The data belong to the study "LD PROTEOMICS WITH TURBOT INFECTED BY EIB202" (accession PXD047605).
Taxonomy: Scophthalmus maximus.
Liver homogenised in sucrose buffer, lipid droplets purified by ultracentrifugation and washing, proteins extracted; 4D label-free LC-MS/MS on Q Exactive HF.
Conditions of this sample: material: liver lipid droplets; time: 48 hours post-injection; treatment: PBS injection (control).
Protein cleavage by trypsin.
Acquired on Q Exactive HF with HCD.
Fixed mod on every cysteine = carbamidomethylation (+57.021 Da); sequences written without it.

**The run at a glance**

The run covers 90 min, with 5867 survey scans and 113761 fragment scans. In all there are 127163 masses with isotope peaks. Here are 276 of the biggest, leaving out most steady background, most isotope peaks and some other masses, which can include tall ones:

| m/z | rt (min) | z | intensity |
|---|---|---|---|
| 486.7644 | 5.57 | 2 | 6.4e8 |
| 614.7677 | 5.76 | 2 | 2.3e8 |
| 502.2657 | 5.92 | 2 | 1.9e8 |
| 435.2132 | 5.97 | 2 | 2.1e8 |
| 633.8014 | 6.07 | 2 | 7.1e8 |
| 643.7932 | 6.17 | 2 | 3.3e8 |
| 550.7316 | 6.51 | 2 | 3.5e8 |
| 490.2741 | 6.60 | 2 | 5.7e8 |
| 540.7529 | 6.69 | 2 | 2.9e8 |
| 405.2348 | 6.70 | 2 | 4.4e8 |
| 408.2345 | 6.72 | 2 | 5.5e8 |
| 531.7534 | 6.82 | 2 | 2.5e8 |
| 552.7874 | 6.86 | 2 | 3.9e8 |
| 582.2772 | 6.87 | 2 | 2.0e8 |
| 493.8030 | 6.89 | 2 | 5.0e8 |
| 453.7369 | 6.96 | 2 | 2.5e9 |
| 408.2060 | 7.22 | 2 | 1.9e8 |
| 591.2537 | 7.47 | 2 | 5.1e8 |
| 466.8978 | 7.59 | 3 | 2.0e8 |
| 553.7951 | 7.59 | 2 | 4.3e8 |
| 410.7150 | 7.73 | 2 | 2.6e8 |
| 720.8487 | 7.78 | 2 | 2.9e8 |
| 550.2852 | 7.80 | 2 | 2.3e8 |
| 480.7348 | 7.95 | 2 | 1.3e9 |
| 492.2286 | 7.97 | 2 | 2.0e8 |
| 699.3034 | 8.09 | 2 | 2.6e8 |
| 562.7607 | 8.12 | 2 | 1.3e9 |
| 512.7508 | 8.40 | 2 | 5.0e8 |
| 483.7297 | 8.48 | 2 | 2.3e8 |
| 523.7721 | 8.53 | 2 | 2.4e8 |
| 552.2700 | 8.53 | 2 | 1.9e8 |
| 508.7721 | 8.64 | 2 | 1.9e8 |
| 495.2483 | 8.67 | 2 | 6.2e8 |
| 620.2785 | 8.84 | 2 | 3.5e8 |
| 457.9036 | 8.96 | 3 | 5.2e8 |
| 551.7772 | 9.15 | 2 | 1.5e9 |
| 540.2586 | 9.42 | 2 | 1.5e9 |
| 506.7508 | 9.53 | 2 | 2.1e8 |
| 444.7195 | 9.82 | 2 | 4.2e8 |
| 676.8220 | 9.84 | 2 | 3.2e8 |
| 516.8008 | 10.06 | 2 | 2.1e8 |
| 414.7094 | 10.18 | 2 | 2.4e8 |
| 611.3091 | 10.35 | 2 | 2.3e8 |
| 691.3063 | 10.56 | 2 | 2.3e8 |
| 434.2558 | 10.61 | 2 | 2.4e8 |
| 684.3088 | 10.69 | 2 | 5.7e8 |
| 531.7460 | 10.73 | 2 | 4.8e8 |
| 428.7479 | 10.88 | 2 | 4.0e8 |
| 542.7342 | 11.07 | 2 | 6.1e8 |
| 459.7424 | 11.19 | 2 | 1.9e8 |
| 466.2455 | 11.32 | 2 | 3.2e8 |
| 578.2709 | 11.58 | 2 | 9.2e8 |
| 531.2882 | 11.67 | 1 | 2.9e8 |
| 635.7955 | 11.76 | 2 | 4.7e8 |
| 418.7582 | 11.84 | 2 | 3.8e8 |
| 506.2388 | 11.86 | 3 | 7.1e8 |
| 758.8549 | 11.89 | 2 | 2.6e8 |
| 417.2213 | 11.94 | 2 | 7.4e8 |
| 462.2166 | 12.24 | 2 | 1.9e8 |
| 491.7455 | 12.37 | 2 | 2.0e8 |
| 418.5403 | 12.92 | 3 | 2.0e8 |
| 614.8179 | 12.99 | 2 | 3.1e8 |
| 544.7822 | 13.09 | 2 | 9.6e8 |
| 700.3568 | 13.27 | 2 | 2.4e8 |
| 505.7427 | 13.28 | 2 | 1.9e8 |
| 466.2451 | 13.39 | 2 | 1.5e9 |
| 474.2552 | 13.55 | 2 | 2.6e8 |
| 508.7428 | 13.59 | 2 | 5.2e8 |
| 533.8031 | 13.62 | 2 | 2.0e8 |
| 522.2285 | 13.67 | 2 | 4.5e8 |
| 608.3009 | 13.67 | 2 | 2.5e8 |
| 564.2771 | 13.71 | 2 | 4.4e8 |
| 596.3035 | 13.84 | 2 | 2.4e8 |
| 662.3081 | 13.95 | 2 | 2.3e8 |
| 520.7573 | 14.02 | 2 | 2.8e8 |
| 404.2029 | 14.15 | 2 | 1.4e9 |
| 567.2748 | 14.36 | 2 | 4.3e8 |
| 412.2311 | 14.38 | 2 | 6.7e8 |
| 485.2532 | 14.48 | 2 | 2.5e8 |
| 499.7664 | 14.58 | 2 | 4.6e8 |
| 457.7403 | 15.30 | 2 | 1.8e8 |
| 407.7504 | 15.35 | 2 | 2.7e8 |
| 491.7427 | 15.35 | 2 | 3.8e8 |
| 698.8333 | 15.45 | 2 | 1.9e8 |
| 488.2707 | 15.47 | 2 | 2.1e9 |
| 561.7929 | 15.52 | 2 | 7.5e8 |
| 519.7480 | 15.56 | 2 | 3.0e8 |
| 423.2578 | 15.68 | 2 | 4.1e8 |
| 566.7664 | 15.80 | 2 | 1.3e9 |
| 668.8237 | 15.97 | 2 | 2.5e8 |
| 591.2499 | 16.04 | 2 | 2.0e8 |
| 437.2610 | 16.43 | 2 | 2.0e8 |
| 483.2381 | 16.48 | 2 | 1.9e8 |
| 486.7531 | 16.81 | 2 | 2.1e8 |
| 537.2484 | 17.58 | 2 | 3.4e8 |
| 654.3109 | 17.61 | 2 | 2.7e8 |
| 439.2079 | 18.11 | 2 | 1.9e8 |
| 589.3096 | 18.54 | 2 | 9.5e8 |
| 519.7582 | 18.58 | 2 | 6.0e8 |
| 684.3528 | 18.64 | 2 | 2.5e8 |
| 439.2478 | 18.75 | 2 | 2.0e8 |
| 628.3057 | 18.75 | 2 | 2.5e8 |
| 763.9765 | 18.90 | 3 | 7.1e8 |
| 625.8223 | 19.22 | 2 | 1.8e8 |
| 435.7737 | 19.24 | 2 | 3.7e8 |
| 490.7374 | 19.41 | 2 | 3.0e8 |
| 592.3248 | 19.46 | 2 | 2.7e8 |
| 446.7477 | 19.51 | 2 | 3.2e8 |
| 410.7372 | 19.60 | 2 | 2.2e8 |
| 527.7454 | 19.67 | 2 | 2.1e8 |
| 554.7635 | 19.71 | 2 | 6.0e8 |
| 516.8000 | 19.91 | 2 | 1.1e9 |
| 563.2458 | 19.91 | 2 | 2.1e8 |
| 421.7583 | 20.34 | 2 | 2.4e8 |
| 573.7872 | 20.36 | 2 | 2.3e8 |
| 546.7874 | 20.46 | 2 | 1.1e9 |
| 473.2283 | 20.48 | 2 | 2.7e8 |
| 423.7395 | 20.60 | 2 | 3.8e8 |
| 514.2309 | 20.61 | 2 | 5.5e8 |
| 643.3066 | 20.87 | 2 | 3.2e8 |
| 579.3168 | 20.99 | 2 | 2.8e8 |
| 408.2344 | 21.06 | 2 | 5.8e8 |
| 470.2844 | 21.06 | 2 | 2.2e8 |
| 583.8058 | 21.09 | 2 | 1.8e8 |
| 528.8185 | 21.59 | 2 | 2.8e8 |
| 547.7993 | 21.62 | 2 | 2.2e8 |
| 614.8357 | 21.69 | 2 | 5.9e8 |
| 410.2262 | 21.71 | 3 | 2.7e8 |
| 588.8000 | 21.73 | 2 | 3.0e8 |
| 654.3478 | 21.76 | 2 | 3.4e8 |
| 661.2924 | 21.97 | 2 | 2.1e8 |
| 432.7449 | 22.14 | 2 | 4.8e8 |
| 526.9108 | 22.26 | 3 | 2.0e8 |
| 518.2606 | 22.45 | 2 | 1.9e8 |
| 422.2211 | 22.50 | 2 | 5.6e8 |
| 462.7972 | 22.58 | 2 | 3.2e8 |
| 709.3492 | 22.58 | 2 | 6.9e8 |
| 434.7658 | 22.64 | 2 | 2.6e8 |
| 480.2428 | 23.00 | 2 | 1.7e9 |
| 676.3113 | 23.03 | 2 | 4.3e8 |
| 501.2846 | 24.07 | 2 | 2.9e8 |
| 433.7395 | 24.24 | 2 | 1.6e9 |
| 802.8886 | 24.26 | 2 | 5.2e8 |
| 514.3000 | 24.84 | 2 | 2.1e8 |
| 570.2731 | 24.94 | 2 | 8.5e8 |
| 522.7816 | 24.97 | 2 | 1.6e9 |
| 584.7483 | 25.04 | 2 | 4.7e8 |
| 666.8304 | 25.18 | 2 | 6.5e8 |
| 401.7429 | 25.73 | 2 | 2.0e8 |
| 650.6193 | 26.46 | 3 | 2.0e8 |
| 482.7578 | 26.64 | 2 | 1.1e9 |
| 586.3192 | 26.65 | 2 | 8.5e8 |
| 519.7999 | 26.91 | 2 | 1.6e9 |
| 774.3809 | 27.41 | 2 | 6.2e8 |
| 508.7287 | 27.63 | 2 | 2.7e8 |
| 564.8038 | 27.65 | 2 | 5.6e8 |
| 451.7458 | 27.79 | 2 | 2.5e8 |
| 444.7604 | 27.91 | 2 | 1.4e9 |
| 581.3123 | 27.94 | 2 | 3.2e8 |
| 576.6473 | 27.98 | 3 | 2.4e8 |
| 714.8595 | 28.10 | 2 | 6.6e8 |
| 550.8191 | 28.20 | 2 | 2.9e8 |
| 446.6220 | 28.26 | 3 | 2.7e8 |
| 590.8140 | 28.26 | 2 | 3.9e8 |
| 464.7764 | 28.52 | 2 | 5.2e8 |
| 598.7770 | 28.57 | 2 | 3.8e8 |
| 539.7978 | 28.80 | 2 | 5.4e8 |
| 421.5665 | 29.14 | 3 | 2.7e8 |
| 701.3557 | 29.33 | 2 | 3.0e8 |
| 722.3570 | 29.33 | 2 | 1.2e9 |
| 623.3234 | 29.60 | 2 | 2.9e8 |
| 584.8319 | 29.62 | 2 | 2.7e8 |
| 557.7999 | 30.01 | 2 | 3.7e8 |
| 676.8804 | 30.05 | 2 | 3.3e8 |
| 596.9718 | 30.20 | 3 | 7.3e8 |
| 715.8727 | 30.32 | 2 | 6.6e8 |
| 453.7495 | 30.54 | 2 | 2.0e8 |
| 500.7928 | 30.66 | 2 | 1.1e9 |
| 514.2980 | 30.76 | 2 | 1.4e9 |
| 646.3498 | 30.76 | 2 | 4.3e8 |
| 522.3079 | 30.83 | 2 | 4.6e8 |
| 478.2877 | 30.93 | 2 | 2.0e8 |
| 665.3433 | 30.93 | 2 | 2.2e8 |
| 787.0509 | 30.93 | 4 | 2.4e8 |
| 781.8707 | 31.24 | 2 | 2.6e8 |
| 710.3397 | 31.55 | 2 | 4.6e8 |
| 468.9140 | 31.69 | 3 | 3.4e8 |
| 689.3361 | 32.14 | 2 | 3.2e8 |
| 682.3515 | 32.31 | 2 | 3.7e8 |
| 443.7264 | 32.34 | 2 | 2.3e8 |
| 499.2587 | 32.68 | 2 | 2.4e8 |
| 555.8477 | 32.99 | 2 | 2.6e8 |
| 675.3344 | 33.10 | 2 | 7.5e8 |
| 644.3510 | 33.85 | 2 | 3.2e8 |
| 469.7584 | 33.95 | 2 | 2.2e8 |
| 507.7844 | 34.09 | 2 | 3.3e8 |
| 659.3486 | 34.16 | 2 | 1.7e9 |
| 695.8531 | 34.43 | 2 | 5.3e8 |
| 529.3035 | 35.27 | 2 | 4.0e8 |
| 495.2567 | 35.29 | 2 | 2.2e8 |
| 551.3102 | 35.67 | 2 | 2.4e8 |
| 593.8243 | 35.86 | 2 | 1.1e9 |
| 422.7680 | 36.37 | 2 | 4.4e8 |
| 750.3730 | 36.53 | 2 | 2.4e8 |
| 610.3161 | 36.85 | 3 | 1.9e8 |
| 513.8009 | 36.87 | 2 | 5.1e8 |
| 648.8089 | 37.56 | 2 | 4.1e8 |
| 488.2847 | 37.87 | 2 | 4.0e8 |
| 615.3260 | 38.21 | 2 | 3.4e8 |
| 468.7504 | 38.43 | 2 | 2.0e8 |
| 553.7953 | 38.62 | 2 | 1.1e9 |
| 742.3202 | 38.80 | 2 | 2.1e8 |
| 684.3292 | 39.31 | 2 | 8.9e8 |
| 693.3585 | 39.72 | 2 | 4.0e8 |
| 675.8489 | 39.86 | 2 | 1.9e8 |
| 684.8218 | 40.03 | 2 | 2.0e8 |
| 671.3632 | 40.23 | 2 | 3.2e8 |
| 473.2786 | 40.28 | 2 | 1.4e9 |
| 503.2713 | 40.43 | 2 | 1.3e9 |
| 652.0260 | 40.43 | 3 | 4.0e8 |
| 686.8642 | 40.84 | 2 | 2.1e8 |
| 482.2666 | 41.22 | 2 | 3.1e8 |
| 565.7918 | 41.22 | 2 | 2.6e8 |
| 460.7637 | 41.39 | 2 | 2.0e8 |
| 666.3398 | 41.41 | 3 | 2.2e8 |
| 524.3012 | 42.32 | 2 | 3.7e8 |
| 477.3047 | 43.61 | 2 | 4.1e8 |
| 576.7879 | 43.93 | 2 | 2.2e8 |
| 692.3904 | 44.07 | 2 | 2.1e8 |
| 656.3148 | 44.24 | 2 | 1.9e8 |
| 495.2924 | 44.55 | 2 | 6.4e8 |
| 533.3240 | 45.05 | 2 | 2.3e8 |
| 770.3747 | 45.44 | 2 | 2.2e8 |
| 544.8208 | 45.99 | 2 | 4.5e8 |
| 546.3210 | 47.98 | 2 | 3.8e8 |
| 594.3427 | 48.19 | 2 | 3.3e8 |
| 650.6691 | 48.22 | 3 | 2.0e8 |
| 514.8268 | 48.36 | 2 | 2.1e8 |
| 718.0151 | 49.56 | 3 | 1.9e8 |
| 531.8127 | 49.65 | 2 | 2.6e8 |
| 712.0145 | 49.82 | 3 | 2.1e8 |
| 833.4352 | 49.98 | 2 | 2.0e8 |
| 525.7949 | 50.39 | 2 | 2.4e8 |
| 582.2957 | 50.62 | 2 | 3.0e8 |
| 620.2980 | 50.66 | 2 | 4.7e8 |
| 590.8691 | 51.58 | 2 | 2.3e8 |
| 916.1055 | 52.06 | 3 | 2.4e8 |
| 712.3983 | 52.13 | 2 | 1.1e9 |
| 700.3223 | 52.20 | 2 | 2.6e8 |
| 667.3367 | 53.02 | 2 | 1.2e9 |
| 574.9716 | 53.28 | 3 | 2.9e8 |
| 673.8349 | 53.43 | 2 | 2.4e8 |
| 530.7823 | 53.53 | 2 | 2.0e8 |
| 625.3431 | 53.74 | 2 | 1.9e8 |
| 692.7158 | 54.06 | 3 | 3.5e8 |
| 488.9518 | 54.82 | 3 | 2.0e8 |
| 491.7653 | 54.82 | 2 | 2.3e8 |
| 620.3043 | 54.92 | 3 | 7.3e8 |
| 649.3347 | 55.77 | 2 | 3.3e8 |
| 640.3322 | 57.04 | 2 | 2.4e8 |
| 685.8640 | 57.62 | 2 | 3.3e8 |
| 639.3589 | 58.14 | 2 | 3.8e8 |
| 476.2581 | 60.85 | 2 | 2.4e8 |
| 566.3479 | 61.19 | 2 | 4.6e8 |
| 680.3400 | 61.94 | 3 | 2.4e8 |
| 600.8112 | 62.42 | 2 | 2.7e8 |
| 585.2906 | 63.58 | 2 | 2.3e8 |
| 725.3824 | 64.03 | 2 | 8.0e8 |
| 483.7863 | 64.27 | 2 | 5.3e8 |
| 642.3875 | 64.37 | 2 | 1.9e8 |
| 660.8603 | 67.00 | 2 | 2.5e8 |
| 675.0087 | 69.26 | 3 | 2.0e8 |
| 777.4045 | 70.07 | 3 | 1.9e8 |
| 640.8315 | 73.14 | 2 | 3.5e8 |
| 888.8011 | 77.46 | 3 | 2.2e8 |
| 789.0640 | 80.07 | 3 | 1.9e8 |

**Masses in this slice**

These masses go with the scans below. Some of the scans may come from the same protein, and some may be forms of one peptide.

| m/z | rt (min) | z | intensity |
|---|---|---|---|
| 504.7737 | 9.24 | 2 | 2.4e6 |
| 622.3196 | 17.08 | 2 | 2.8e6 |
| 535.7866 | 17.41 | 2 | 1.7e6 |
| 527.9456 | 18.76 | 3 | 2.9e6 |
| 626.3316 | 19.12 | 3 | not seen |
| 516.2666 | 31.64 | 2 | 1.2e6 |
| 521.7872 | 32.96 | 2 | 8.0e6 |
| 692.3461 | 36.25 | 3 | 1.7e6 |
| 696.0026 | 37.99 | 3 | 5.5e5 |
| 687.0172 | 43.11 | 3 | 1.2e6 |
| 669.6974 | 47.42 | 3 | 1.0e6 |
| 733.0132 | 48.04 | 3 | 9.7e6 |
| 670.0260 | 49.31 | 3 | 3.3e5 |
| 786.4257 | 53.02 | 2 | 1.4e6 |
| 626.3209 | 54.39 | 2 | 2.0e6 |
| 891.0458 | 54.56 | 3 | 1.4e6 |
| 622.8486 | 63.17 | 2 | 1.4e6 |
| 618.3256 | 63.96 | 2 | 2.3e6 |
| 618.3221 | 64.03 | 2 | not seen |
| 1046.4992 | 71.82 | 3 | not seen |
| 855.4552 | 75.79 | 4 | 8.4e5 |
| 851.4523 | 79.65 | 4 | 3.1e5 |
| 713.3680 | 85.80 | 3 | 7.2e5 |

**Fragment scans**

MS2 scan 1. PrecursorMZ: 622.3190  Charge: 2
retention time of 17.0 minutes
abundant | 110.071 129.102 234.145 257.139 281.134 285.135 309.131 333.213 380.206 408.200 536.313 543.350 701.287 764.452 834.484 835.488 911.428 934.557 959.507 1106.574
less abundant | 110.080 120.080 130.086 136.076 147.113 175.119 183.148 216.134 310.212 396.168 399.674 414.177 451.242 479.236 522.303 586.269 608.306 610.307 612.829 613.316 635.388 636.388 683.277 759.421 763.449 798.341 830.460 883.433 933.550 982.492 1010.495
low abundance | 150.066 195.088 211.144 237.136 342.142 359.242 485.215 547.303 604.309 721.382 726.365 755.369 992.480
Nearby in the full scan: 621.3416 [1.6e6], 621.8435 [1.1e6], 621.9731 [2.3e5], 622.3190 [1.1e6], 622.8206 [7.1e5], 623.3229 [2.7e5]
Identified fragments: 147.113 y1 +K, 234.145 y2 +S, 333.213 y3 +V, 543.350 y5 +PI, 759.421 y7 +TD, 830.460 y8 +A, 959.507 y9 +E, 1106.574 y10 +F, 285.135 b2 +HF, 414.177 b3 +E, 485.215 b4 +A, 586.269 b5 +T, 701.287 b6 +D, 798.341 b7 +P, 399.674 b7²⁺, 911.428 b8 +I, 1010.495 b9 +V, 129.102 y1-H2O, 130.086 y1-NH3, 216.134 y2-H2O, 396.168 b3-H2O, 683.277 b6-H2O, 342.142 b6-H2O²⁺, 992.480 b9-H2O, 257.139 a2, 883.433 a8, 613.316 p-H2O²⁺, 183.148 int PI-CO, 211.144 int PI, 310.212 int PIV, 110.071 imm H, 120.080 imm F
Ranked matches:
1. HFEATDPIVSK (confidence 99%)
From: Eukaryotic translation initiation factor 5B (SMAX5B_002147, A0A2U9AV25)
Further peaks fit a co-eluting peptide: GGGHVAQIYAIR, charge 2, m/z 621.34; its peaks: 175.119 y1, 309.131 b4, 359.242 y3, 408.200 b5, 479.236 b6, 522.303 y4, 635.388 y5, 763.449 y6, 834.484 y7, 933.550 y8

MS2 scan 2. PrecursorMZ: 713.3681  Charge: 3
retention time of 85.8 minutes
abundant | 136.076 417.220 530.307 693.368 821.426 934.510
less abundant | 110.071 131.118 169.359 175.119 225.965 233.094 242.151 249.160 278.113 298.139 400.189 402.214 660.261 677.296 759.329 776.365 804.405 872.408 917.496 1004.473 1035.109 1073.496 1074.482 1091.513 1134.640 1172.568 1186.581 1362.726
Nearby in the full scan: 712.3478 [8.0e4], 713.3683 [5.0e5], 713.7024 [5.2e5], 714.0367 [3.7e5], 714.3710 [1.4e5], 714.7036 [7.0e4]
Identified fragments: 175.119 y1 +R, 417.220 y3 +NQ, 530.307 y4 +I, 693.368 y5 +Y, 821.426 y6 +Q, 934.510 y7 +L, 1134.640 y9 +SI, 1362.726 y11 +LD, 278.113 b2 +YN, 677.296 b6, 776.365 b7 +V, 1004.473 b9 +LD, 1091.513 b10 +S, 400.189 y3-NH3, 804.405 y6-NH3, 917.496 y7-NH3, 660.261 b6-NH3, 759.329 b7-NH3, 872.408 b8-NH3, 1073.496 b10-H2O, 1074.482 b10-NH3, 1186.581 b11-H2O, 242.151 int LQ, 136.076 imm Y
Ranked matches:
1. YNDGNLVLDSILQYINQR (confidence 99%)
From: Calcium-transporting ATPase (F2P81_018841, A0A6A4S3E5)

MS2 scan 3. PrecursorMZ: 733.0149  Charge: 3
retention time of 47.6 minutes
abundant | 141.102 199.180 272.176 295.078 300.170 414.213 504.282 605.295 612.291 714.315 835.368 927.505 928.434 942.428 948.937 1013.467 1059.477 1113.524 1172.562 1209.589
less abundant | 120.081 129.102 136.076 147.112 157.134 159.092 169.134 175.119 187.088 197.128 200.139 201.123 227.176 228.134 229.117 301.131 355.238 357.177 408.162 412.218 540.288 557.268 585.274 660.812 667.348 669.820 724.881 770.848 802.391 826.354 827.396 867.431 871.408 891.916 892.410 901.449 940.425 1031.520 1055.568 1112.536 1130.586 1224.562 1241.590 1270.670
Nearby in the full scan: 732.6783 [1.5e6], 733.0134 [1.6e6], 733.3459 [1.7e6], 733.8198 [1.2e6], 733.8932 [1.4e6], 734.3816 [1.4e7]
Identified fragments: 175.119 y1 +R, 585.274 y5, 714.315 y6 +E, 827.396 y7 +I, 942.428 y8 +D, 1013.467 y9 +A, 1112.536 y10 +V, 1209.589 y11 +P, 605.295 y11²⁺, 669.820 y12²⁺ +E, 770.848 y14²⁺ +SD, 835.368 y15²⁺ +E, 891.916 y16²⁺ +L, 948.937 y17²⁺ +N, 300.170 b2 +LW, 414.213 b3 +N, 660.812 y12-H2O²⁺, 826.354 y15-H2O²⁺, 940.425 y17-NH3²⁺, 272.176 a2, 357.177 int NLE, 159.092 imm W, 892.410 y16²⁺+i
Ranked matches:
1. LWNLESDEPVADIEGHSER with an M+1 precursor (confidence 99%)
From: U4/U6 small nuclear ribonucleoprotein Prp4 (prpf4, A0A2U9CGC8)

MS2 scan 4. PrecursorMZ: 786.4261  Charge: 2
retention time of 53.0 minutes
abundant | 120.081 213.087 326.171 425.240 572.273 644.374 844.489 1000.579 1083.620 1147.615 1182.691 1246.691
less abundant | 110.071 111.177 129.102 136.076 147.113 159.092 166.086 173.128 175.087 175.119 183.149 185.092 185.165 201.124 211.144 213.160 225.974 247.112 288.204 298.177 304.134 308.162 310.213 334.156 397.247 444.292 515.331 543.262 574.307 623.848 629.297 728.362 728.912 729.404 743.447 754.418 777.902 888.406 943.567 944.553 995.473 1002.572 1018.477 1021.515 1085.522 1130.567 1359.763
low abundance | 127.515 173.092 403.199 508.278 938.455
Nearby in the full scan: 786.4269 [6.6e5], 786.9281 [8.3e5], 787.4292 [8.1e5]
Identified fragments: 175.119 y1 +R, 288.204 y2 +L, 444.292 y4 +GV, 515.331 y5 +A, 644.374 y6 +E, 743.447 y7 +V, 844.489 y8 +T, 943.567 y9 +V, 1000.579 y10 +G, 1147.615 y11 +M[Oxidation], 574.307 y11²⁺, 1246.691 y12 +V, 623.848 y12²⁺, 1359.763 y13 +I, 728.912 y14²⁺ +P, 213.087 b2 +DP, 326.171 b3 +I, 425.240 b4 +V, 572.273 b5 +M[Oxidation], 629.297 b6 +G, 728.362 b7 +V, 1083.620 y11-CH4SO, 1182.691 y12-CH4SO, 308.162 b3-H2O, 508.278 b5-CH4SO, 185.092 a2, 298.177 a3, 397.247 a4, 173.128 int VT-CO, 183.149 int PI-CO, 185.165 int IV-CO, 201.124 int VT, 211.144 int PI, 213.160 int IV, 247.112 int VM[Oxidation], 304.134 int VM[Oxidation]G, 310.213 int PIV, 403.199 int VM[Oxidation]GV
Ranked matches:
1. DPIVM[Oxidation]GVTVEAGVLR (confidence 99%)
From: Eukaryotic translation initiation factor 5B (SMAX5B_002147, A0A2U9AV25)

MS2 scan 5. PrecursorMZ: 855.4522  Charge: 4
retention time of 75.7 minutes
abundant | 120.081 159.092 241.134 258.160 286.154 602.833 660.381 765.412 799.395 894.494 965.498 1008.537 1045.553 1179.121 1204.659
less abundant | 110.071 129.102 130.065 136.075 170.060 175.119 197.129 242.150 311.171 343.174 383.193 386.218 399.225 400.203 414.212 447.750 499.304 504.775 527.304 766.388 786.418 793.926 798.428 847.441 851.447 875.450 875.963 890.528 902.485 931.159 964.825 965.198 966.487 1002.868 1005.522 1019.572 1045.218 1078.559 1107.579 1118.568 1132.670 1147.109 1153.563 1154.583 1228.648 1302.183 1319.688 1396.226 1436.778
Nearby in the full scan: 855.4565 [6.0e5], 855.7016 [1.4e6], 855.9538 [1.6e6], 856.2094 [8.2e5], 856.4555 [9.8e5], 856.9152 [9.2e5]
Identified fragments: 175.119 y1 +R, 660.381 y5, 399.225 y6²⁺ +H, 894.494 y7 +P, 447.750 y7²⁺, 1008.537 y8 +N, 504.775 y8²⁺, 1204.659 y10 +PV, 602.833 y10²⁺, 1319.688 y11 +D, 765.412 y13²⁺ +PL, 793.926 y14²⁺ +G, 875.450 y15²⁺ +Y, 1005.522 y17²⁺ +M[Oxidation]I, 1179.121 y20²⁺ +PLH, 786.418 y20³⁺, 1228.648 y21²⁺ +V, 1302.183 y22²⁺ +F, 1396.226 y24²⁺ +ST, 931.159 y24³⁺, 964.825 y25³⁺ +T, 1045.218 y28³⁺ +GAL, 286.154 b2 +WV, 343.174 b3 +G, 414.212 b4 +A, 527.304 b5 +L, 1147.109 y20-CH4SO²⁺, 798.428 b8-H2O, 258.160 a2, 386.218 a4, 499.304 a5, 197.129 int VP, 242.150 int GAL, 311.171 int PVN, 383.193 int GPLD, 110.071 imm H, 120.081 imm F, 136.075 imm Y, 159.092 imm W, 1045.553 y28³⁺+i
Ranked matches:
1. WVGALTSTFVPLHM[Oxidation]IYGPLDPVNPHPQFIR (confidence 99%)
From: Calcium-transporting ATPase (F2P81_018841, A0A6A4S3E5)

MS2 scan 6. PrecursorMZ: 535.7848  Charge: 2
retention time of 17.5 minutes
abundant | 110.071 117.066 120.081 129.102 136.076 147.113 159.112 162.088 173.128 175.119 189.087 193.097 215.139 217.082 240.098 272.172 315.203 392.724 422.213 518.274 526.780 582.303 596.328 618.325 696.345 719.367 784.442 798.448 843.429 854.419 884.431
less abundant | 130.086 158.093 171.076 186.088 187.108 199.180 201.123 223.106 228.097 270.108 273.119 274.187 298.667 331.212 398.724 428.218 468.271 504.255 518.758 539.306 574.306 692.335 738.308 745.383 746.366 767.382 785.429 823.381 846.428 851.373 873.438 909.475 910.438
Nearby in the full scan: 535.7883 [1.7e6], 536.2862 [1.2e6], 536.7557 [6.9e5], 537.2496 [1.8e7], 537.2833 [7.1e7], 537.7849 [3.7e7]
Identified fragments: 147.113 y1 +K, 315.203 y3 +PA, 574.306 y5 +CV, 784.442 y7 +PL, 392.724 y7²⁺, 186.088 b2 +QG, 129.102 y1-H2O, 130.086 y1-NH3, 201.123 y2-NH3, 270.108 b3-NH3, 158.093 a2, 526.780 p-H2O²⁺
Ranked matches:
1. QGTPLCVPAK (confidence 99%)
From: Eukaryotic translation initiation factor 5B (SMAX5B_002147, A0A2U9AV25)

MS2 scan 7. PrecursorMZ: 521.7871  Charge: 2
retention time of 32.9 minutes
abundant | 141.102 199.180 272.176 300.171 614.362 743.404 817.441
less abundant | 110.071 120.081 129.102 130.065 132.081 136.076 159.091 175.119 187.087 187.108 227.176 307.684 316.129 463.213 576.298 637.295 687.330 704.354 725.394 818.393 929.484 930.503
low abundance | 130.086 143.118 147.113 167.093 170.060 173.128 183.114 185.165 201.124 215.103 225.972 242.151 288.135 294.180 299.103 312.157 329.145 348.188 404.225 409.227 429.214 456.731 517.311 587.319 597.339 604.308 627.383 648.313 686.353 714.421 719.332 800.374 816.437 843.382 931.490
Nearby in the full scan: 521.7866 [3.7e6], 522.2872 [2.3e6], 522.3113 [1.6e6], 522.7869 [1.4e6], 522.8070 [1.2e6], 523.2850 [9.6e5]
Identified fragments: 175.119 y1 +R, 404.225 y3 +TQ, 517.311 y4 +L, 614.362 y5 +P, 307.684 y5²⁺, 743.404 y6 +E, 929.484 y7 +W, 300.171 b2 +IW, 429.214 b3 +E, 597.339 y5-NH3, 725.394 y6-H2O, 456.731 y7-NH3²⁺, 272.176 a2, 288.135 int WE-CO, 316.129 int WE, 159.091 imm W
Ranked matches:
1. IWEPLTQR (confidence 99%)
From: Calcium-transporting ATPase (F2P81_018841, A0A6A4S3E5)

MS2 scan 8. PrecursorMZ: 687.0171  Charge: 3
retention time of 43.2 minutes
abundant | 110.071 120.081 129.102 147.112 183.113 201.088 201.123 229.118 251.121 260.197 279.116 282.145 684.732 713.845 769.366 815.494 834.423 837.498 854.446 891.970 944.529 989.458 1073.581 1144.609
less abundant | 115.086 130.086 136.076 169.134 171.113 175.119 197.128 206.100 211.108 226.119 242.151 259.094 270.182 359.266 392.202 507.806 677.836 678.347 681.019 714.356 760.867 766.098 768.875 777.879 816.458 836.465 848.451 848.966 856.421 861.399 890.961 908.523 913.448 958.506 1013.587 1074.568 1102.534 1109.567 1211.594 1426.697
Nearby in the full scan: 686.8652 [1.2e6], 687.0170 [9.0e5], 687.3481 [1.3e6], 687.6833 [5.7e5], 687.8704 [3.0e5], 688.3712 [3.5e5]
Identified fragments: 147.112 y1 +K, 854.446 y7, 1211.594 y10 +DEI, 1426.697 y12 +SQ, 713.845 y12²⁺, 777.879 y13²⁺ +Q, 834.423 y14²⁺ +L, 890.961 y15²⁺ +I, 279.116 b2 +MF, 392.202 b3 +I, 129.102 y1-H2O, 130.086 y1-NH3, 768.875 y13-H2O²⁺, 769.366 y13-NH3²⁺, 251.121 a2, 681.019 p-H2O³⁺, 110.071 imm H, 120.081 imm F
Ranked matches:
1. MFILQSQDEINTQLNHK (confidence 90%)
From: Methionine adenosyltransferase 2 subunit beta (SMAX5B_021553, A0A2U9B6X1)

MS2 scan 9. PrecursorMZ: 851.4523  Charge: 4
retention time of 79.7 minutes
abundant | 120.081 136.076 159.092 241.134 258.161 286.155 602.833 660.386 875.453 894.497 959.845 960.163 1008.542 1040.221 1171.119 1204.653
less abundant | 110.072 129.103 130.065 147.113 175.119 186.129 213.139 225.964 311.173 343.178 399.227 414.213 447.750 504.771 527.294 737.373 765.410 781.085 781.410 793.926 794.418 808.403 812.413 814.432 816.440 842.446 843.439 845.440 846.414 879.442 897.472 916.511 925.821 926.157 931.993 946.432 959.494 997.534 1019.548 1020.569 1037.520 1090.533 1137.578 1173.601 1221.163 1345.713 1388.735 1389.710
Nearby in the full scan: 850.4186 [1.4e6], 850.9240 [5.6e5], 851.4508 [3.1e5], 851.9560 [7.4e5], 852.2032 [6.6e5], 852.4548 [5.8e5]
Against scan 5, this peptide measures about 16.00 Da lighter. The peaks in common include that scan's y7²⁺, y8, y8²⁺, y10, y10²⁺, y13²⁺, y14²⁺ and y15²⁺. Shifted by that mass, divided by the ion's charge: scan 5's y17²⁺ to 997.534, y20²⁺ to 1171.119, y20³⁺ to 781.085, y24³⁺ to 925.821, y25³⁺ to 959.494.
Identified fragments: 175.119 y1 +R, 660.386 y5, 399.227 y6²⁺ +H, 894.497 y7 +P, 447.750 y7²⁺, 1008.542 y8 +N, 504.771 y8²⁺, 1204.653 y10 +PV, 602.833 y10²⁺, 765.410 y13²⁺ +PLD, 793.926 y14²⁺ +G, 875.453 y15²⁺ +Y, 931.993 y16²⁺ +I, 997.534 y17²⁺ +M, 1171.119 y20²⁺ +PLH, 781.085 y20³⁺, 925.821 y24³⁺, 959.494 y25³⁺ +T, 286.155 b2 +WV, 343.178 b3 +G, 414.213 b4 +A, 527.294 b5 +L, 816.440 b8 +TST, 258.161 a2, 311.173 int PVN, 110.072 imm H, 120.081 imm F, 136.076 imm Y, 159.092 imm W, 926.157 y24³⁺+i
Ranked matches:
1. WVGALTSTFVPLHMIYGPLDPVNPHPQFIR (confidence 99%)
From: Calcium-transporting ATPase (F2P81_018841, A0A6A4S3E5)

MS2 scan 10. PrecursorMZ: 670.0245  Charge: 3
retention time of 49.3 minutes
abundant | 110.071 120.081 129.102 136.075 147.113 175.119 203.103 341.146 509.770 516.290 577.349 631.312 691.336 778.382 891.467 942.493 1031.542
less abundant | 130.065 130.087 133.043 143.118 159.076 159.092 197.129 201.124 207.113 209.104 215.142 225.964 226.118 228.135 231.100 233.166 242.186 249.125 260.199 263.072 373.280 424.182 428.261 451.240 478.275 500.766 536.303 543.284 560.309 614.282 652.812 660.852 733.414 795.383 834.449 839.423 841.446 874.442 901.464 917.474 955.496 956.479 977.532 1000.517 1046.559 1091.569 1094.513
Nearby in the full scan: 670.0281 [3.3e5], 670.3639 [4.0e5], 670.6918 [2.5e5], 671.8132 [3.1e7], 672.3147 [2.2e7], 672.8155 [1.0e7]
Identified fragments: 175.119 y1 +R, 516.290 y4 +NNI, 631.312 y5 +N[Deamidated], 778.382 y6 +F, 891.467 y7 +L, 1091.569 y9 +TV, 209.104 b2 +AH, 478.275 b5 +IGV, 577.349 b6 +V, 917.474 b9 +PQD, 509.770 b10²⁺ +T, 614.282 y5-NH3, 874.442 y7-NH3, 1000.517 b10-H2O, 500.766 b10-H2O²⁺, 197.129 int VP, 201.124 int TV, 226.118 int PQ, 228.135 int NI, 341.146 int PQD, 110.071 imm H, 120.081 imm F
Ranked matches:
1. AHIGVVPQDTVLFN[Deamidated]NNIR (confidence 90%)
From: ATP-binding cassette sub-family B member 6 (F2P81_001407, A0A6A4TK72)

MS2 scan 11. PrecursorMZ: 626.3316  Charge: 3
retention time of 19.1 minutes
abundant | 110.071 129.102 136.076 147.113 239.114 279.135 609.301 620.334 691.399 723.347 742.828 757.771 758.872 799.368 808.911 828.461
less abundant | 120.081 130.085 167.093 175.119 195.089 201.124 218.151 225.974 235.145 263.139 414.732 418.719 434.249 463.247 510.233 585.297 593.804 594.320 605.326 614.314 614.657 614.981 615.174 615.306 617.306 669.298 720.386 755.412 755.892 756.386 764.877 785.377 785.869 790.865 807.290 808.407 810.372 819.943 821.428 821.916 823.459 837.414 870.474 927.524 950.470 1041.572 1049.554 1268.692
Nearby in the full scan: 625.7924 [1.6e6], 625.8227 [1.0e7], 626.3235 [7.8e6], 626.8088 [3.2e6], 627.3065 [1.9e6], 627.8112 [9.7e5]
Identified fragments: 147.113 y1 +K, 218.151 y2 +A, 691.399 y7, 828.461 y8 +H, 414.732 y8²⁺, 927.524 y9 +V, 1041.572 y10 +N, 1268.692 y12 +NL, 755.412 y15²⁺ +AAV, 819.943 y16²⁺ +E, 870.474 y17²⁺ +T, 239.114 b2 +HT, 510.233 b5 +EAA, 609.301 b6 +V, 723.347 b7 +N, 418.719 b8²⁺ +L, 950.470 b9 +N, 1049.554 b10 +V, 593.804 b11²⁺ +H, 129.102 y1-H2O, 130.085 y1-NH3, 201.124 y2-NH3, 585.297 b11-NH3²⁺, 764.877 b15-H2O²⁺, 821.428 b16-H2O²⁺, 821.916 b16-NH3²⁺, 620.334 p-H2O³⁺, 110.071 imm H
Ranked matches:
1. HTEAAVNLNVHATSTLAK (confidence 99%)
From: Methionine adenosyltransferase 2 subunit beta (SMAX5B_021553, A0A2U9B6X1)

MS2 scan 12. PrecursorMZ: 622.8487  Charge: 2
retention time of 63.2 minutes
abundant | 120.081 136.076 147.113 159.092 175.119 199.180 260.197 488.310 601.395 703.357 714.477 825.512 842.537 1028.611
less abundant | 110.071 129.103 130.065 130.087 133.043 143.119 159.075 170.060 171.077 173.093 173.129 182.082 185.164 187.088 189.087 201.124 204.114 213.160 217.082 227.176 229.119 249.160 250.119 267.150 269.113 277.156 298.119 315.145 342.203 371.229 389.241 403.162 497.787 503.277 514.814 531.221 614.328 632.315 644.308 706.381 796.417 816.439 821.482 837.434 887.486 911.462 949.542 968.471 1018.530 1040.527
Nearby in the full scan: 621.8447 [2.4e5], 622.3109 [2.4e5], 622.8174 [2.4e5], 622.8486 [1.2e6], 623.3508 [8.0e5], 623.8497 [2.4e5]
Identified fragments: 147.113 y1 +K, 260.197 y2 +L, 389.241 y3 +E, 488.310 y4 +V, 601.395 y5 +I, 714.477 y6 +L, 842.537 y7 +Q, 1028.611 y8 +W, 514.814 y8²⁺, 217.082 b2 +TD, 403.162 b3 +W, 531.221 b4 +Q, 644.308 b5 +L, 129.103 y1-H2O, 130.087 y1-NH3, 371.229 y3-H2O, 825.512 y7-NH3, 968.471 b8-NH3, 189.087 a2, 185.164 int IV-CO, 199.180 int LI-CO, 201.124 int VE-CO, 213.160 int IV, 227.176 int LI, 229.119 int VE, 315.145 int WQ, 342.203 int IVE, 159.092 imm W
Ranked matches:
1. TDWQLIVELK (confidence 99%)
From: Eukaryotic translation initiation factor 5B (SMAX5B_002147, A0A2U9AV25)

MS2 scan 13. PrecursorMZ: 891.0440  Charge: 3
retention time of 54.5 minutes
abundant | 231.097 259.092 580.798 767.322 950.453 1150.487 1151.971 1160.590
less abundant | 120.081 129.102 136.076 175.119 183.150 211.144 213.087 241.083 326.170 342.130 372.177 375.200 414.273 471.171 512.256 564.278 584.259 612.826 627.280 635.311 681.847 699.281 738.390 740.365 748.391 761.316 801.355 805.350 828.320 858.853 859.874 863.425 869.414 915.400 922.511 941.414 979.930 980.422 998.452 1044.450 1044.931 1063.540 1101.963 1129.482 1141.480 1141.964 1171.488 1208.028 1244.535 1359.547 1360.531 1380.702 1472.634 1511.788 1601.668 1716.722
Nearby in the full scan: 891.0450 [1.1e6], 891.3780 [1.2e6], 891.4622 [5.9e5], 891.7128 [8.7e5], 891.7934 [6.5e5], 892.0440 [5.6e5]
Identified fragments: 175.119 y1 +R, 375.200 y3 +AE, 512.256 y4 +H, 627.280 y5 +D, 740.365 y6 +I, 869.414 y7 +E, 998.452 y8 +E, 1129.482 y9 +M, 1244.535 y10 +D, 1359.547 y11 +D, 1472.634 y12 +L, 1601.668 y13 +E, 801.355 y13²⁺, 1716.722 y14 +D, 858.853 y14²⁺, 915.400 y15²⁺ +L, 979.930 y16²⁺ +E, 1044.450 y17²⁺ +E, 1101.963 y18²⁺ +D, 1150.487 y19²⁺ +P, 767.322 y19³⁺, 259.092 b2 +EE, 372.177 b3 +I, 584.259 b5 +PD, 1141.480 y19-H2O²⁺, 1141.964 y19-NH3²⁺, 241.083 b2-H2O, 231.097 a2, 183.150 int IP-CO, 211.144 int IP, 213.087 int PD, 326.170 int IPD, 342.130 int PDE, 471.171 int PDEE, 699.281 int PDEELD
Ranked matches:
1. EEIPDEELDELDDMEEIDHAER (confidence 99%)
From: Calcium-transporting ATPase (F2P81_018841, A0A6A4S3E5)
Further peaks fit a co-eluting peptide: LAPAHTIFASNTSSLPISDIASSTNR, charge 3, m/z 891.13; its peaks: 564.278 y5, 635.311 y6, 863.425 y8, 922.511 b9, 950.453 y9, 1063.540 y10, 1160.590 y11, 1511.788 b15

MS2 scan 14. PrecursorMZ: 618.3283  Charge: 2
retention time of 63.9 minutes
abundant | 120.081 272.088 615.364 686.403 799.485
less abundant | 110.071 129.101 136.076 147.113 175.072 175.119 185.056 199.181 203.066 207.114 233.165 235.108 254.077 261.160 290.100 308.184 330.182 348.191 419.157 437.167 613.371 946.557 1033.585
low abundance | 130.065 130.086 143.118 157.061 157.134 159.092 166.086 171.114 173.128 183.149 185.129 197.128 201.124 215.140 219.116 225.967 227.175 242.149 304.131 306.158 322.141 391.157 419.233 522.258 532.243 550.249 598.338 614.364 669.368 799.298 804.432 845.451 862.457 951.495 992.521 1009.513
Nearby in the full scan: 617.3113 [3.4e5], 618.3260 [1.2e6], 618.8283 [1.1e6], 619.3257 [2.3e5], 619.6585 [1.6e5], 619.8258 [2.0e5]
Identified fragments: 175.119 y1 +R, 306.158 y2 +M, 615.364 y5 +PVL, 308.184 y5²⁺, 686.403 y6 +A, 799.485 y7 +L, 946.557 y8 +F, 1033.585 y9 +S, 203.066 b2 +DS, 290.100 b3 +S, 437.167 b4 +F, 550.249 b5 +L, 598.338 y5-NH3, 669.368 y6-NH3, 185.056 b2-H2O, 272.088 b3-H2O, 419.157 b4-H2O, 532.243 b5-H2O, 175.072 a2, 522.258 a5, 157.134 int LA-CO, 185.129 int LA, 197.128 int PV, 207.114 int SF-CO, 233.165 int FL-CO, 235.108 int SF, 261.160 int FL, 304.131 int SSF-H2O, 322.141 int SSF, 330.182 int SFL-H2O, 348.191 int SFL, 120.081 imm F
Ranked matches:
1. DSSFLAPVLMR (confidence 99%)
From: Calcium-transporting ATPase (F2P81_018841, A0A6A4S3E5)

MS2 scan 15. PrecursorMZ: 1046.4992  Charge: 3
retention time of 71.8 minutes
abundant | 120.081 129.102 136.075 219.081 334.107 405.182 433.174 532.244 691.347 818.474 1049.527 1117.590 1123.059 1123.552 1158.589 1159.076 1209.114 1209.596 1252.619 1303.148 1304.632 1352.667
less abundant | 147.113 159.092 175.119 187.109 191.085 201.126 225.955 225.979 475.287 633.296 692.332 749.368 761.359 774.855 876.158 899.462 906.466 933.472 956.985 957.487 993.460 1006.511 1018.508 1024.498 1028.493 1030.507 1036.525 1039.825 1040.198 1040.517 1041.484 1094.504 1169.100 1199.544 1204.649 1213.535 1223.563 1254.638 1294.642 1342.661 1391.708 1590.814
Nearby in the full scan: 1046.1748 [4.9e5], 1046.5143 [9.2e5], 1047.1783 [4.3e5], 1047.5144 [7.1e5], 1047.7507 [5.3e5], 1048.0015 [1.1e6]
Identified fragments: none
Ranked matches: none found

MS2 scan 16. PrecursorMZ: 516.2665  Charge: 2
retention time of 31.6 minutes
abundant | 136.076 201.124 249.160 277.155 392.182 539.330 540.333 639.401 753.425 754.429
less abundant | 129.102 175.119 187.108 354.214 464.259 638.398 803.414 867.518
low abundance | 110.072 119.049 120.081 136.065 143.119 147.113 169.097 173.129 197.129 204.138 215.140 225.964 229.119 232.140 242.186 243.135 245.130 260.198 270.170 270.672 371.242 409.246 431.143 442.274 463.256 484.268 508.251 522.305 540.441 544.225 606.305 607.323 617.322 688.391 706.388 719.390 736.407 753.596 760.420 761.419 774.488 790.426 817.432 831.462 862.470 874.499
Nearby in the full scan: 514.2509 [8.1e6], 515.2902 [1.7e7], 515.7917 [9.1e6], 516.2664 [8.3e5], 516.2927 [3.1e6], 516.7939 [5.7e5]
Identified fragments: 147.113 y1 +K, 260.198 y2 +L, 688.391 y6, 803.414 y7 +D, 229.119 b2 +DI, 129.102 y1-H2O, 242.186 y2-H2O, 201.124 a2
Ranked matches:
1. DIDEDAILK (confidence 40%)
From: Tropomodulin 4 (muscle) (tmod4, A0A8D3B2R4), if the peptide is right
Further peaks fit a co-eluting peptide: YIDVPAPVR, charge 2, m/z 515.29; its peaks: 175.119 y1, 277.155 b2, 371.242 y3, 392.182 b3, 539.330 y5, 638.398 y6, 753.425 y7

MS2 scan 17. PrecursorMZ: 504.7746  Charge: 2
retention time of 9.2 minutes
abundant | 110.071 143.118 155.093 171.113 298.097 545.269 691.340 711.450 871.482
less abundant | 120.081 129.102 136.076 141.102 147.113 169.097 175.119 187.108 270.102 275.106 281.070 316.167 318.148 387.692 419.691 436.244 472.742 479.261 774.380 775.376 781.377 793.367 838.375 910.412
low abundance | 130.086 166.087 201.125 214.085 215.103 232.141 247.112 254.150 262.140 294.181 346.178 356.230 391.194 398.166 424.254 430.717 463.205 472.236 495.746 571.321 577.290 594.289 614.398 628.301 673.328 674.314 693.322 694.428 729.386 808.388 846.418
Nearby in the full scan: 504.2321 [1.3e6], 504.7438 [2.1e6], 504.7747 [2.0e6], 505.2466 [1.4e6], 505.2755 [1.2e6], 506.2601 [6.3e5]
Identified fragments: 175.119 y1 +R, 614.398 y6, 711.450 y7 +P, 356.230 y7²⁺, 871.482 y8 +C, 436.244 y8²⁺, 298.097 b2 +HC, 694.428 y7-NH3, 270.102 a2, 424.254 int PGAVV, 110.071 imm H
Ranked matches:
1. HCPGAVVLR (confidence 99%)
From: Methionine adenosyltransferase 2 subunit beta (SMAX5B_021553, A0A2U9B6X1)
Further peaks fit a co-eluting peptide: AVM[Oxidation]PDGQFK, charge 2, m/z 504.74; its peaks: 147.113 y1, 171.113 b2, 294.181 y2, 318.148 b3, 479.261 y4, 594.289 y5, 691.340 y6, 838.375 y7

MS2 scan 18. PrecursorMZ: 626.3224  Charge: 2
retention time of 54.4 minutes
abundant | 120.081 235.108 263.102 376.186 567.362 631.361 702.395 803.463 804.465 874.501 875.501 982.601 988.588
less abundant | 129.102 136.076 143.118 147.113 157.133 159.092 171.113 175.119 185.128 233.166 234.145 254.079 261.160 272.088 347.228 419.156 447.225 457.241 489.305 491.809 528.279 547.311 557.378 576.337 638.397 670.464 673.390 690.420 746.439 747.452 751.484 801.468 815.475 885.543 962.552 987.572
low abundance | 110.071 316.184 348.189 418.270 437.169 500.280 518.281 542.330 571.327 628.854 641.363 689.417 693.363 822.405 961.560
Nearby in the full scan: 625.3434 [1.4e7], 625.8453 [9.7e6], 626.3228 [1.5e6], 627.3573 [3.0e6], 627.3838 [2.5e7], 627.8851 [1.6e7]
Against scan 14, the neutral mass is about 15.99 Da heavier. Shared peaks include scan 14's b4 and y1. Moved by the same mass, divided by the ion's charge: scan 14's y5 to 631.361, y5²⁺ to 316.184, y6 to 702.395, y7 to 815.475, y8 to 962.552.
Identified fragments: 175.119 y1 +R, 631.361 y5, 316.184 y5²⁺, 702.395 y6 +A, 815.475 y7 +L, 962.552 y8 +F, 437.169 b4, 567.362 y5-CH4SO, 638.397 y6-CH4SO, 751.484 y7-CH4SO, 272.088 b3-H2O, 419.156 b4-H2O, 120.081 imm F
Ranked matches:
1. DSSFLAPVLM[Oxidation]R (confidence 99%)
From: Calcium-transporting ATPase (F2P81_018841, A0A6A4S3E5)
Further peaks fit a co-eluting peptide: DFLAGGISAAISK, charge 2, m/z 625.34; its peaks: 147.113 y1, 234.145 y2, 263.102 b2, 347.228 y3, 376.186 b3, 418.270 y4, 447.225 b4, 489.305 y5, 576.337 y6, 689.417 y7, 746.439 y8, 803.463 y9, 874.501 y10

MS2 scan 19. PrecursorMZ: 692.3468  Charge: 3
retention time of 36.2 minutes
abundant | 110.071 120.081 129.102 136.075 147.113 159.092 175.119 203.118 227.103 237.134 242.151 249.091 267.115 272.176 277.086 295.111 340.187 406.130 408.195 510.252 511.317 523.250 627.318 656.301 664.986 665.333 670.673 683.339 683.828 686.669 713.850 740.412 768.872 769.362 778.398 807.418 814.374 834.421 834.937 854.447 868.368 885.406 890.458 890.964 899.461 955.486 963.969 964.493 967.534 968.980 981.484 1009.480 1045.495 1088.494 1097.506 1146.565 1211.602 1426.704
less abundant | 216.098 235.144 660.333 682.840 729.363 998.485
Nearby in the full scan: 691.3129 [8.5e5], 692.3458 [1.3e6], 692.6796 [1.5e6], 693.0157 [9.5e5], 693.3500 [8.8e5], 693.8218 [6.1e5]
Relative to scan 8, this peptide measures about 15.99 Da heavier. The peaks in common include scan 8's y1, y7, y10, y12, y12²⁺, y14²⁺ and y15²⁺. Shifted by that mass: scan 8's b2 to 295.111, b3 to 408.195.
Identified fragments: 147.113 y1 +K, 740.412 y6, 854.447 y7 +N, 967.534 y8 +I, 1211.602 y10 +DE, 1426.704 y12 +SQ, 713.850 y12²⁺, 834.421 y14²⁺ +LQ, 890.964 y15²⁺ +I, 964.493 y16²⁺ +F, 295.111 b2 +M[Oxidation]F, 408.195 b3 +I, 129.102 y1-H2O, 768.872 y13-H2O²⁺, 769.362 y13-NH3²⁺, 955.486 y16-H2O²⁺, 267.115 a2, 686.669 p-NH3³⁺, 110.071 imm H, 120.081 imm F
Ranked matches:
1. M[Oxidation]FILQSQDEINTQLNHK (confidence 99%)
From: Methionine adenosyltransferase 2 subunit beta (SMAX5B_021553, A0A2U9B6X1)
Further peaks fit a co-eluting peptide: VVWLASASGSYSR, charge 2, m/z 691.86; its peaks: 175.119 y1, 656.301 y6, 814.374 y8, 885.406 y9, 998.485 y10

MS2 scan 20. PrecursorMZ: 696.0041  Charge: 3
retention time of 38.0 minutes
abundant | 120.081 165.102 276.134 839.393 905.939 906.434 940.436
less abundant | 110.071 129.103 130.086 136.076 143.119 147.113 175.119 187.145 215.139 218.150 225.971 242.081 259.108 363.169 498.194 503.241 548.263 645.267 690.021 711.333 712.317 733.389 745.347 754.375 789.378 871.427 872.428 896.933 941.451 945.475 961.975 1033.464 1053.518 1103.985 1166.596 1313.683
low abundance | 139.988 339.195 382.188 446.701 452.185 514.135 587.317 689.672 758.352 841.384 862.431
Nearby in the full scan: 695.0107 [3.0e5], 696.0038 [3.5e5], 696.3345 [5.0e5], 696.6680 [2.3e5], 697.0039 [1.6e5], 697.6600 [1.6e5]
Identified fragments: 147.113 y1 +K, 218.150 y2 +A, 548.263 y5 +DNT, 711.333 y6 +Y, 839.393 y8 +GA, 940.436 y9 +T, 1053.518 y10 +L, 1166.596 y11 +L, 1313.683 y12 +F, 754.375 y14²⁺ +GH, 862.431 y16²⁺ +TD, 905.939 y17²⁺ +S, 276.134 b2 +FQ, 363.169 b3 +S, 1033.464 b9, 129.103 y1-H2O, 130.086 y1-NH3, 896.933 y17-H2O²⁺, 259.108 b2-NH3, 452.185 b8-NH3²⁺, 187.145 int LT-CO, 215.139 int LT, 110.071 imm H, 120.081 imm F, 136.076 imm Y, 906.434 y17²⁺+i
Ranked matches:
1. FQSTDGHFLLTGAYDNTAK (confidence 99%)
From: U4/U6 small nuclear ribonucleoprotein Prp4 (prpf4, A0A2U9CGC8)

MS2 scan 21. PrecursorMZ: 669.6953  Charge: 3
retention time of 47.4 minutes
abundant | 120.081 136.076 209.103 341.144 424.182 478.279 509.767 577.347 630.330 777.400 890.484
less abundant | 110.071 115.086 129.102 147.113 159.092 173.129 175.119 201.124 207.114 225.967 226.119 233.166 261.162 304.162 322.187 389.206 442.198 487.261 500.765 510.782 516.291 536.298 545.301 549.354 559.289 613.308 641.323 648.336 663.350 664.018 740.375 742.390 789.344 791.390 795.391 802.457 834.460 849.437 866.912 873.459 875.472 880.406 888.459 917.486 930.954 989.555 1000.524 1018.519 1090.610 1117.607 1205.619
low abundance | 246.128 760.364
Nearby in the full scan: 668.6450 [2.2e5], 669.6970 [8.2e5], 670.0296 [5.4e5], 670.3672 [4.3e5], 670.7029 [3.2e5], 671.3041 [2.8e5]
Compared with scan 10, the neutral mass is about 0.99 Da lighter. The peaks in common include that scan's b2, b5, b6, b9, b10²⁺, y1 and y4. Moved by the same mass: that scan's y5 to 630.330, y6 to 777.400, y7 to 890.484.
Identified fragments: 175.119 y1 +R, 516.291 y4 +NNI, 630.330 y5 +N, 777.400 y6 +F, 389.206 y6²⁺, 890.484 y7 +L, 989.555 y8 +V, 1090.610 y9 +T, 1205.619 y10 +D, 209.103 b2 +AH, 322.187 b3 +I, 478.279 b5 +GV, 577.347 b6 +V, 802.457 b8 +PQ, 917.486 b9 +D, 1018.519 b10 +T, 509.767 b10²⁺, 1117.607 b11 +V, 613.308 y5-NH3, 760.364 y6-NH3, 873.459 y7-NH3, 834.460 y15-H2O²⁺, 1000.524 b10-H2O, 500.765 b10-H2O²⁺, 549.354 a6, 664.018 p-NH3³⁺, 173.129 int TV-CO, 201.124 int TV, 226.119 int PQ, 233.166 int LF-CO, 261.162 int LF, 341.144 int PQD, 110.071 imm H, 120.081 imm F
Ranked matches:
1. AHIGVVPQDTVLFNNNIR (confidence 99%)
From: ATP-binding cassette sub-family B member 6 (F2P81_001407, A0A6A4TK72)

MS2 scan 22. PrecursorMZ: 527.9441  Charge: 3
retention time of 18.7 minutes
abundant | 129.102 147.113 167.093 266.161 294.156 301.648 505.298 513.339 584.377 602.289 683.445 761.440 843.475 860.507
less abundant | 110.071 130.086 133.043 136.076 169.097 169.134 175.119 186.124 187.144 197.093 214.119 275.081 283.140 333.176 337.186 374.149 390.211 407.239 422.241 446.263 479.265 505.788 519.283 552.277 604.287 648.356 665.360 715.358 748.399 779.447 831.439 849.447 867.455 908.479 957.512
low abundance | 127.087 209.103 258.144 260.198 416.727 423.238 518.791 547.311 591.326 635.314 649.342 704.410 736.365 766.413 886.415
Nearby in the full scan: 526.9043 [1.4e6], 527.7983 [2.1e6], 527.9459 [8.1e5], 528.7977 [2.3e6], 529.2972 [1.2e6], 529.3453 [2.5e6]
Identified fragments: 175.119 y1 +R, 390.211 y3 +NT, 602.289 y5 +PD, 301.648 y5²⁺, 423.238 b4, 552.277 b5 +E, 665.360 b6 +I, 766.413 b7 +T, 867.455 b8 +T, 748.399 b7-H2O, 849.447 b8-H2O, 187.144 a2, 110.071 imm H
Ranked matches:
1. LTHAEITTLPDNTR (confidence 99%)
From: Methionine adenosyltransferase 2 subunit beta (SMAX5B_021553, A0A2U9B6X1)
Further peaks fit a co-eluting peptide: VNCVAPGVIK, charge 2, m/z 528.80; its peaks: 147.113 y1, 214.119 b2, 260.198 y2, 374.149 b3, 513.339 y5, 584.377 y6, 683.445 y7, 843.475 y8, 957.512 y9

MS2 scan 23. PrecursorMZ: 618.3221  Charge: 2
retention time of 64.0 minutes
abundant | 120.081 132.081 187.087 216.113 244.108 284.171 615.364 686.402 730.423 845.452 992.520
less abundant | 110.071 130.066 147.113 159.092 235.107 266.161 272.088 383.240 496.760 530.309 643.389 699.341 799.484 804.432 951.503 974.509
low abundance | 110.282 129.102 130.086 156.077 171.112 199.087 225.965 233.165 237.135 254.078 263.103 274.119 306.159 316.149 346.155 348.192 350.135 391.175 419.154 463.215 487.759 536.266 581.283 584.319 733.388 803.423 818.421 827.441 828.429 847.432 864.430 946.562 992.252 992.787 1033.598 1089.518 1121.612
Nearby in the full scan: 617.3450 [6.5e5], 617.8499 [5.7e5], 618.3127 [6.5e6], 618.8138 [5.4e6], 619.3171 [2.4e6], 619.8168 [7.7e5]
The same precursor as scan 14 and at about the same time. The peaks in common include that scan's y2, y5, y6, y7 and y8.
Identified fragments: 306.159 y2 +MR, 615.364 y5 +PVL, 686.402 y6 +A, 799.484 y7 +L, 946.562 y8 +F, 272.088 b3-H2O, 419.154 b4-H2O, 120.081 imm F
Ranked matches:
1. DSSFLAPVLMR (confidence 90%)
From: Calcium-transporting ATPase (F2P81_018841, A0A6A4S3E5)
Further peaks fit a co-eluting peptide: GWFDSLFVHK, charge 2, m/z 618.31; its peaks: 147.113 y1, 244.108 b2, 284.171 y2, 383.240 y3, 391.175 b3, 530.309 y4, 643.389 y5, 730.423 y6, 845.452 y7, 992.520 y8, 1089.518 b9

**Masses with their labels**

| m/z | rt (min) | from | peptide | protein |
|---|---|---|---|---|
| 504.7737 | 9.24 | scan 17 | HCPGAVVLR | Methionine adenosyltransferase 2 subunit beta (A0A2U9B6X1) |
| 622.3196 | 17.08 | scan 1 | HFEATDPIVSK | Eukaryotic translation initiation factor 5B (A0A2U9AV25) |
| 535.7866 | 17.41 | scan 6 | QGTPLCVPAK | Eukaryotic translation initiation factor 5B (A0A2U9AV25) |
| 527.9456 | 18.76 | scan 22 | LTHAEITTLPDNTR | Methionine adenosyltransferase 2 subunit beta (A0A2U9B6X1) |
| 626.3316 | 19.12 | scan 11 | HTEAAVNLNVHATSTLAK | Methionine adenosyltransferase 2 subunit beta (A0A2U9B6X1) |
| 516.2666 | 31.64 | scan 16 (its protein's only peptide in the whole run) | DIDEDAILK (only a guess) | tmod4, if the peptide is right (rests on one peptide) |
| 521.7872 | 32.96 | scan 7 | IWEPLTQR | Calcium-transporting ATPase (A0A6A4S3E5) |
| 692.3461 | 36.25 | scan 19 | M[Oxidation]FILQSQDEINTQLNHK | Methionine adenosyltransferase 2 subunit beta (A0A2U9B6X1) |
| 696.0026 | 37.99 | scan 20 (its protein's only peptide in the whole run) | FQSTDGHFLLTGAYDNTAK | prpf4 (rests on one peptide) |
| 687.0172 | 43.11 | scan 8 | MFILQSQDEINTQLNHK | Methionine adenosyltransferase 2 subunit beta (A0A2U9B6X1) |
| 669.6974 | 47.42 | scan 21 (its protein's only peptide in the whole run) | AHIGVVPQDTVLFNNNIR | ATP-binding cassette sub-family B member 6 (A0A6A4TK72) (rests on one peptide) |
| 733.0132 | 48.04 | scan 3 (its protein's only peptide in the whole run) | LWNLESDEPVADIEGHSER with an M+1 precursor | prpf4 (rests on one peptide) |
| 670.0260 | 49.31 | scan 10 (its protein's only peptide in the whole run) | AHIGVVPQDTVLFN[Deamidated]NNIR | ATP-binding cassette sub-family B member 6 (A0A6A4TK72) (rests on one peptide) |
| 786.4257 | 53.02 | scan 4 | DPIVM[Oxidation]GVTVEAGVLR | Eukaryotic translation initiation factor 5B (A0A2U9AV25) |
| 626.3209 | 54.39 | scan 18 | DSSFLAPVLM[Oxidation]R | Calcium-transporting ATPase (A0A6A4S3E5) |
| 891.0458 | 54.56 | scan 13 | EEIPDEELDELDDMEEIDHAER | Calcium-transporting ATPase (A0A6A4S3E5) |
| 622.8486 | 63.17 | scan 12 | TDWQLIVELK | Eukaryotic translation initiation factor 5B (A0A2U9AV25) |
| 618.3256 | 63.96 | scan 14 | DSSFLAPVLMR | Calcium-transporting ATPase (A0A6A4S3E5) |
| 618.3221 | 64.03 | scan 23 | DSSFLAPVLMR | Calcium-transporting ATPase (A0A6A4S3E5) |
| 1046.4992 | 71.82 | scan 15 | no label | - |
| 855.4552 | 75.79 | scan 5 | WVGALTSTFVPLHM[Oxidation]IYGPLDPVNPHPQFIR | Calcium-transporting ATPase (A0A6A4S3E5) |
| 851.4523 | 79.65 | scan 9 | WVGALTSTFVPLHMIYGPLDPVNPHPQFIR | Calcium-transporting ATPase (A0A6A4S3E5) |
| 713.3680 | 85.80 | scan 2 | YNDGNLVLDSILQYINQR | Calcium-transporting ATPase (A0A6A4S3E5) |

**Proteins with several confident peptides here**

- Scans 1, 4, 6 and 12: 4 peptides of Eukaryotic translation initiation factor 5B (SMAX5B_002147, A0A2U9AV25). These scans cover residues 1088-1112, 1157-1167 and 1187-1196 of its 1202 residues.
- Scans 2, 5, 7, 9, 13, 14, 18 and 23: 5 peptides of Calcium-transporting ATPase (F2P81_018841, A0A6A4S3E5). These scans cover residues 1068-1089, 1338-1345, 1423-1433, 1468-1485 and 1492-1521 of its 1562 residues.
- Scans 3 and 20: 2 peptides of U4/U6 small nuclear ribonucleoprotein Prp4 (prpf4, A0A2U9CGC8). These scans cover residues 295-313 and 445-463 of its 510 residues.
- Scans 8, 11, 17, 19 and 22: 4 peptides of Methionine adenosyltransferase 2 subunit beta (SMAX5B_021553, A0A2U9B6X1). These scans cover residues 106-123, 174-182, 276-289 and 297-313 of its 352 residues.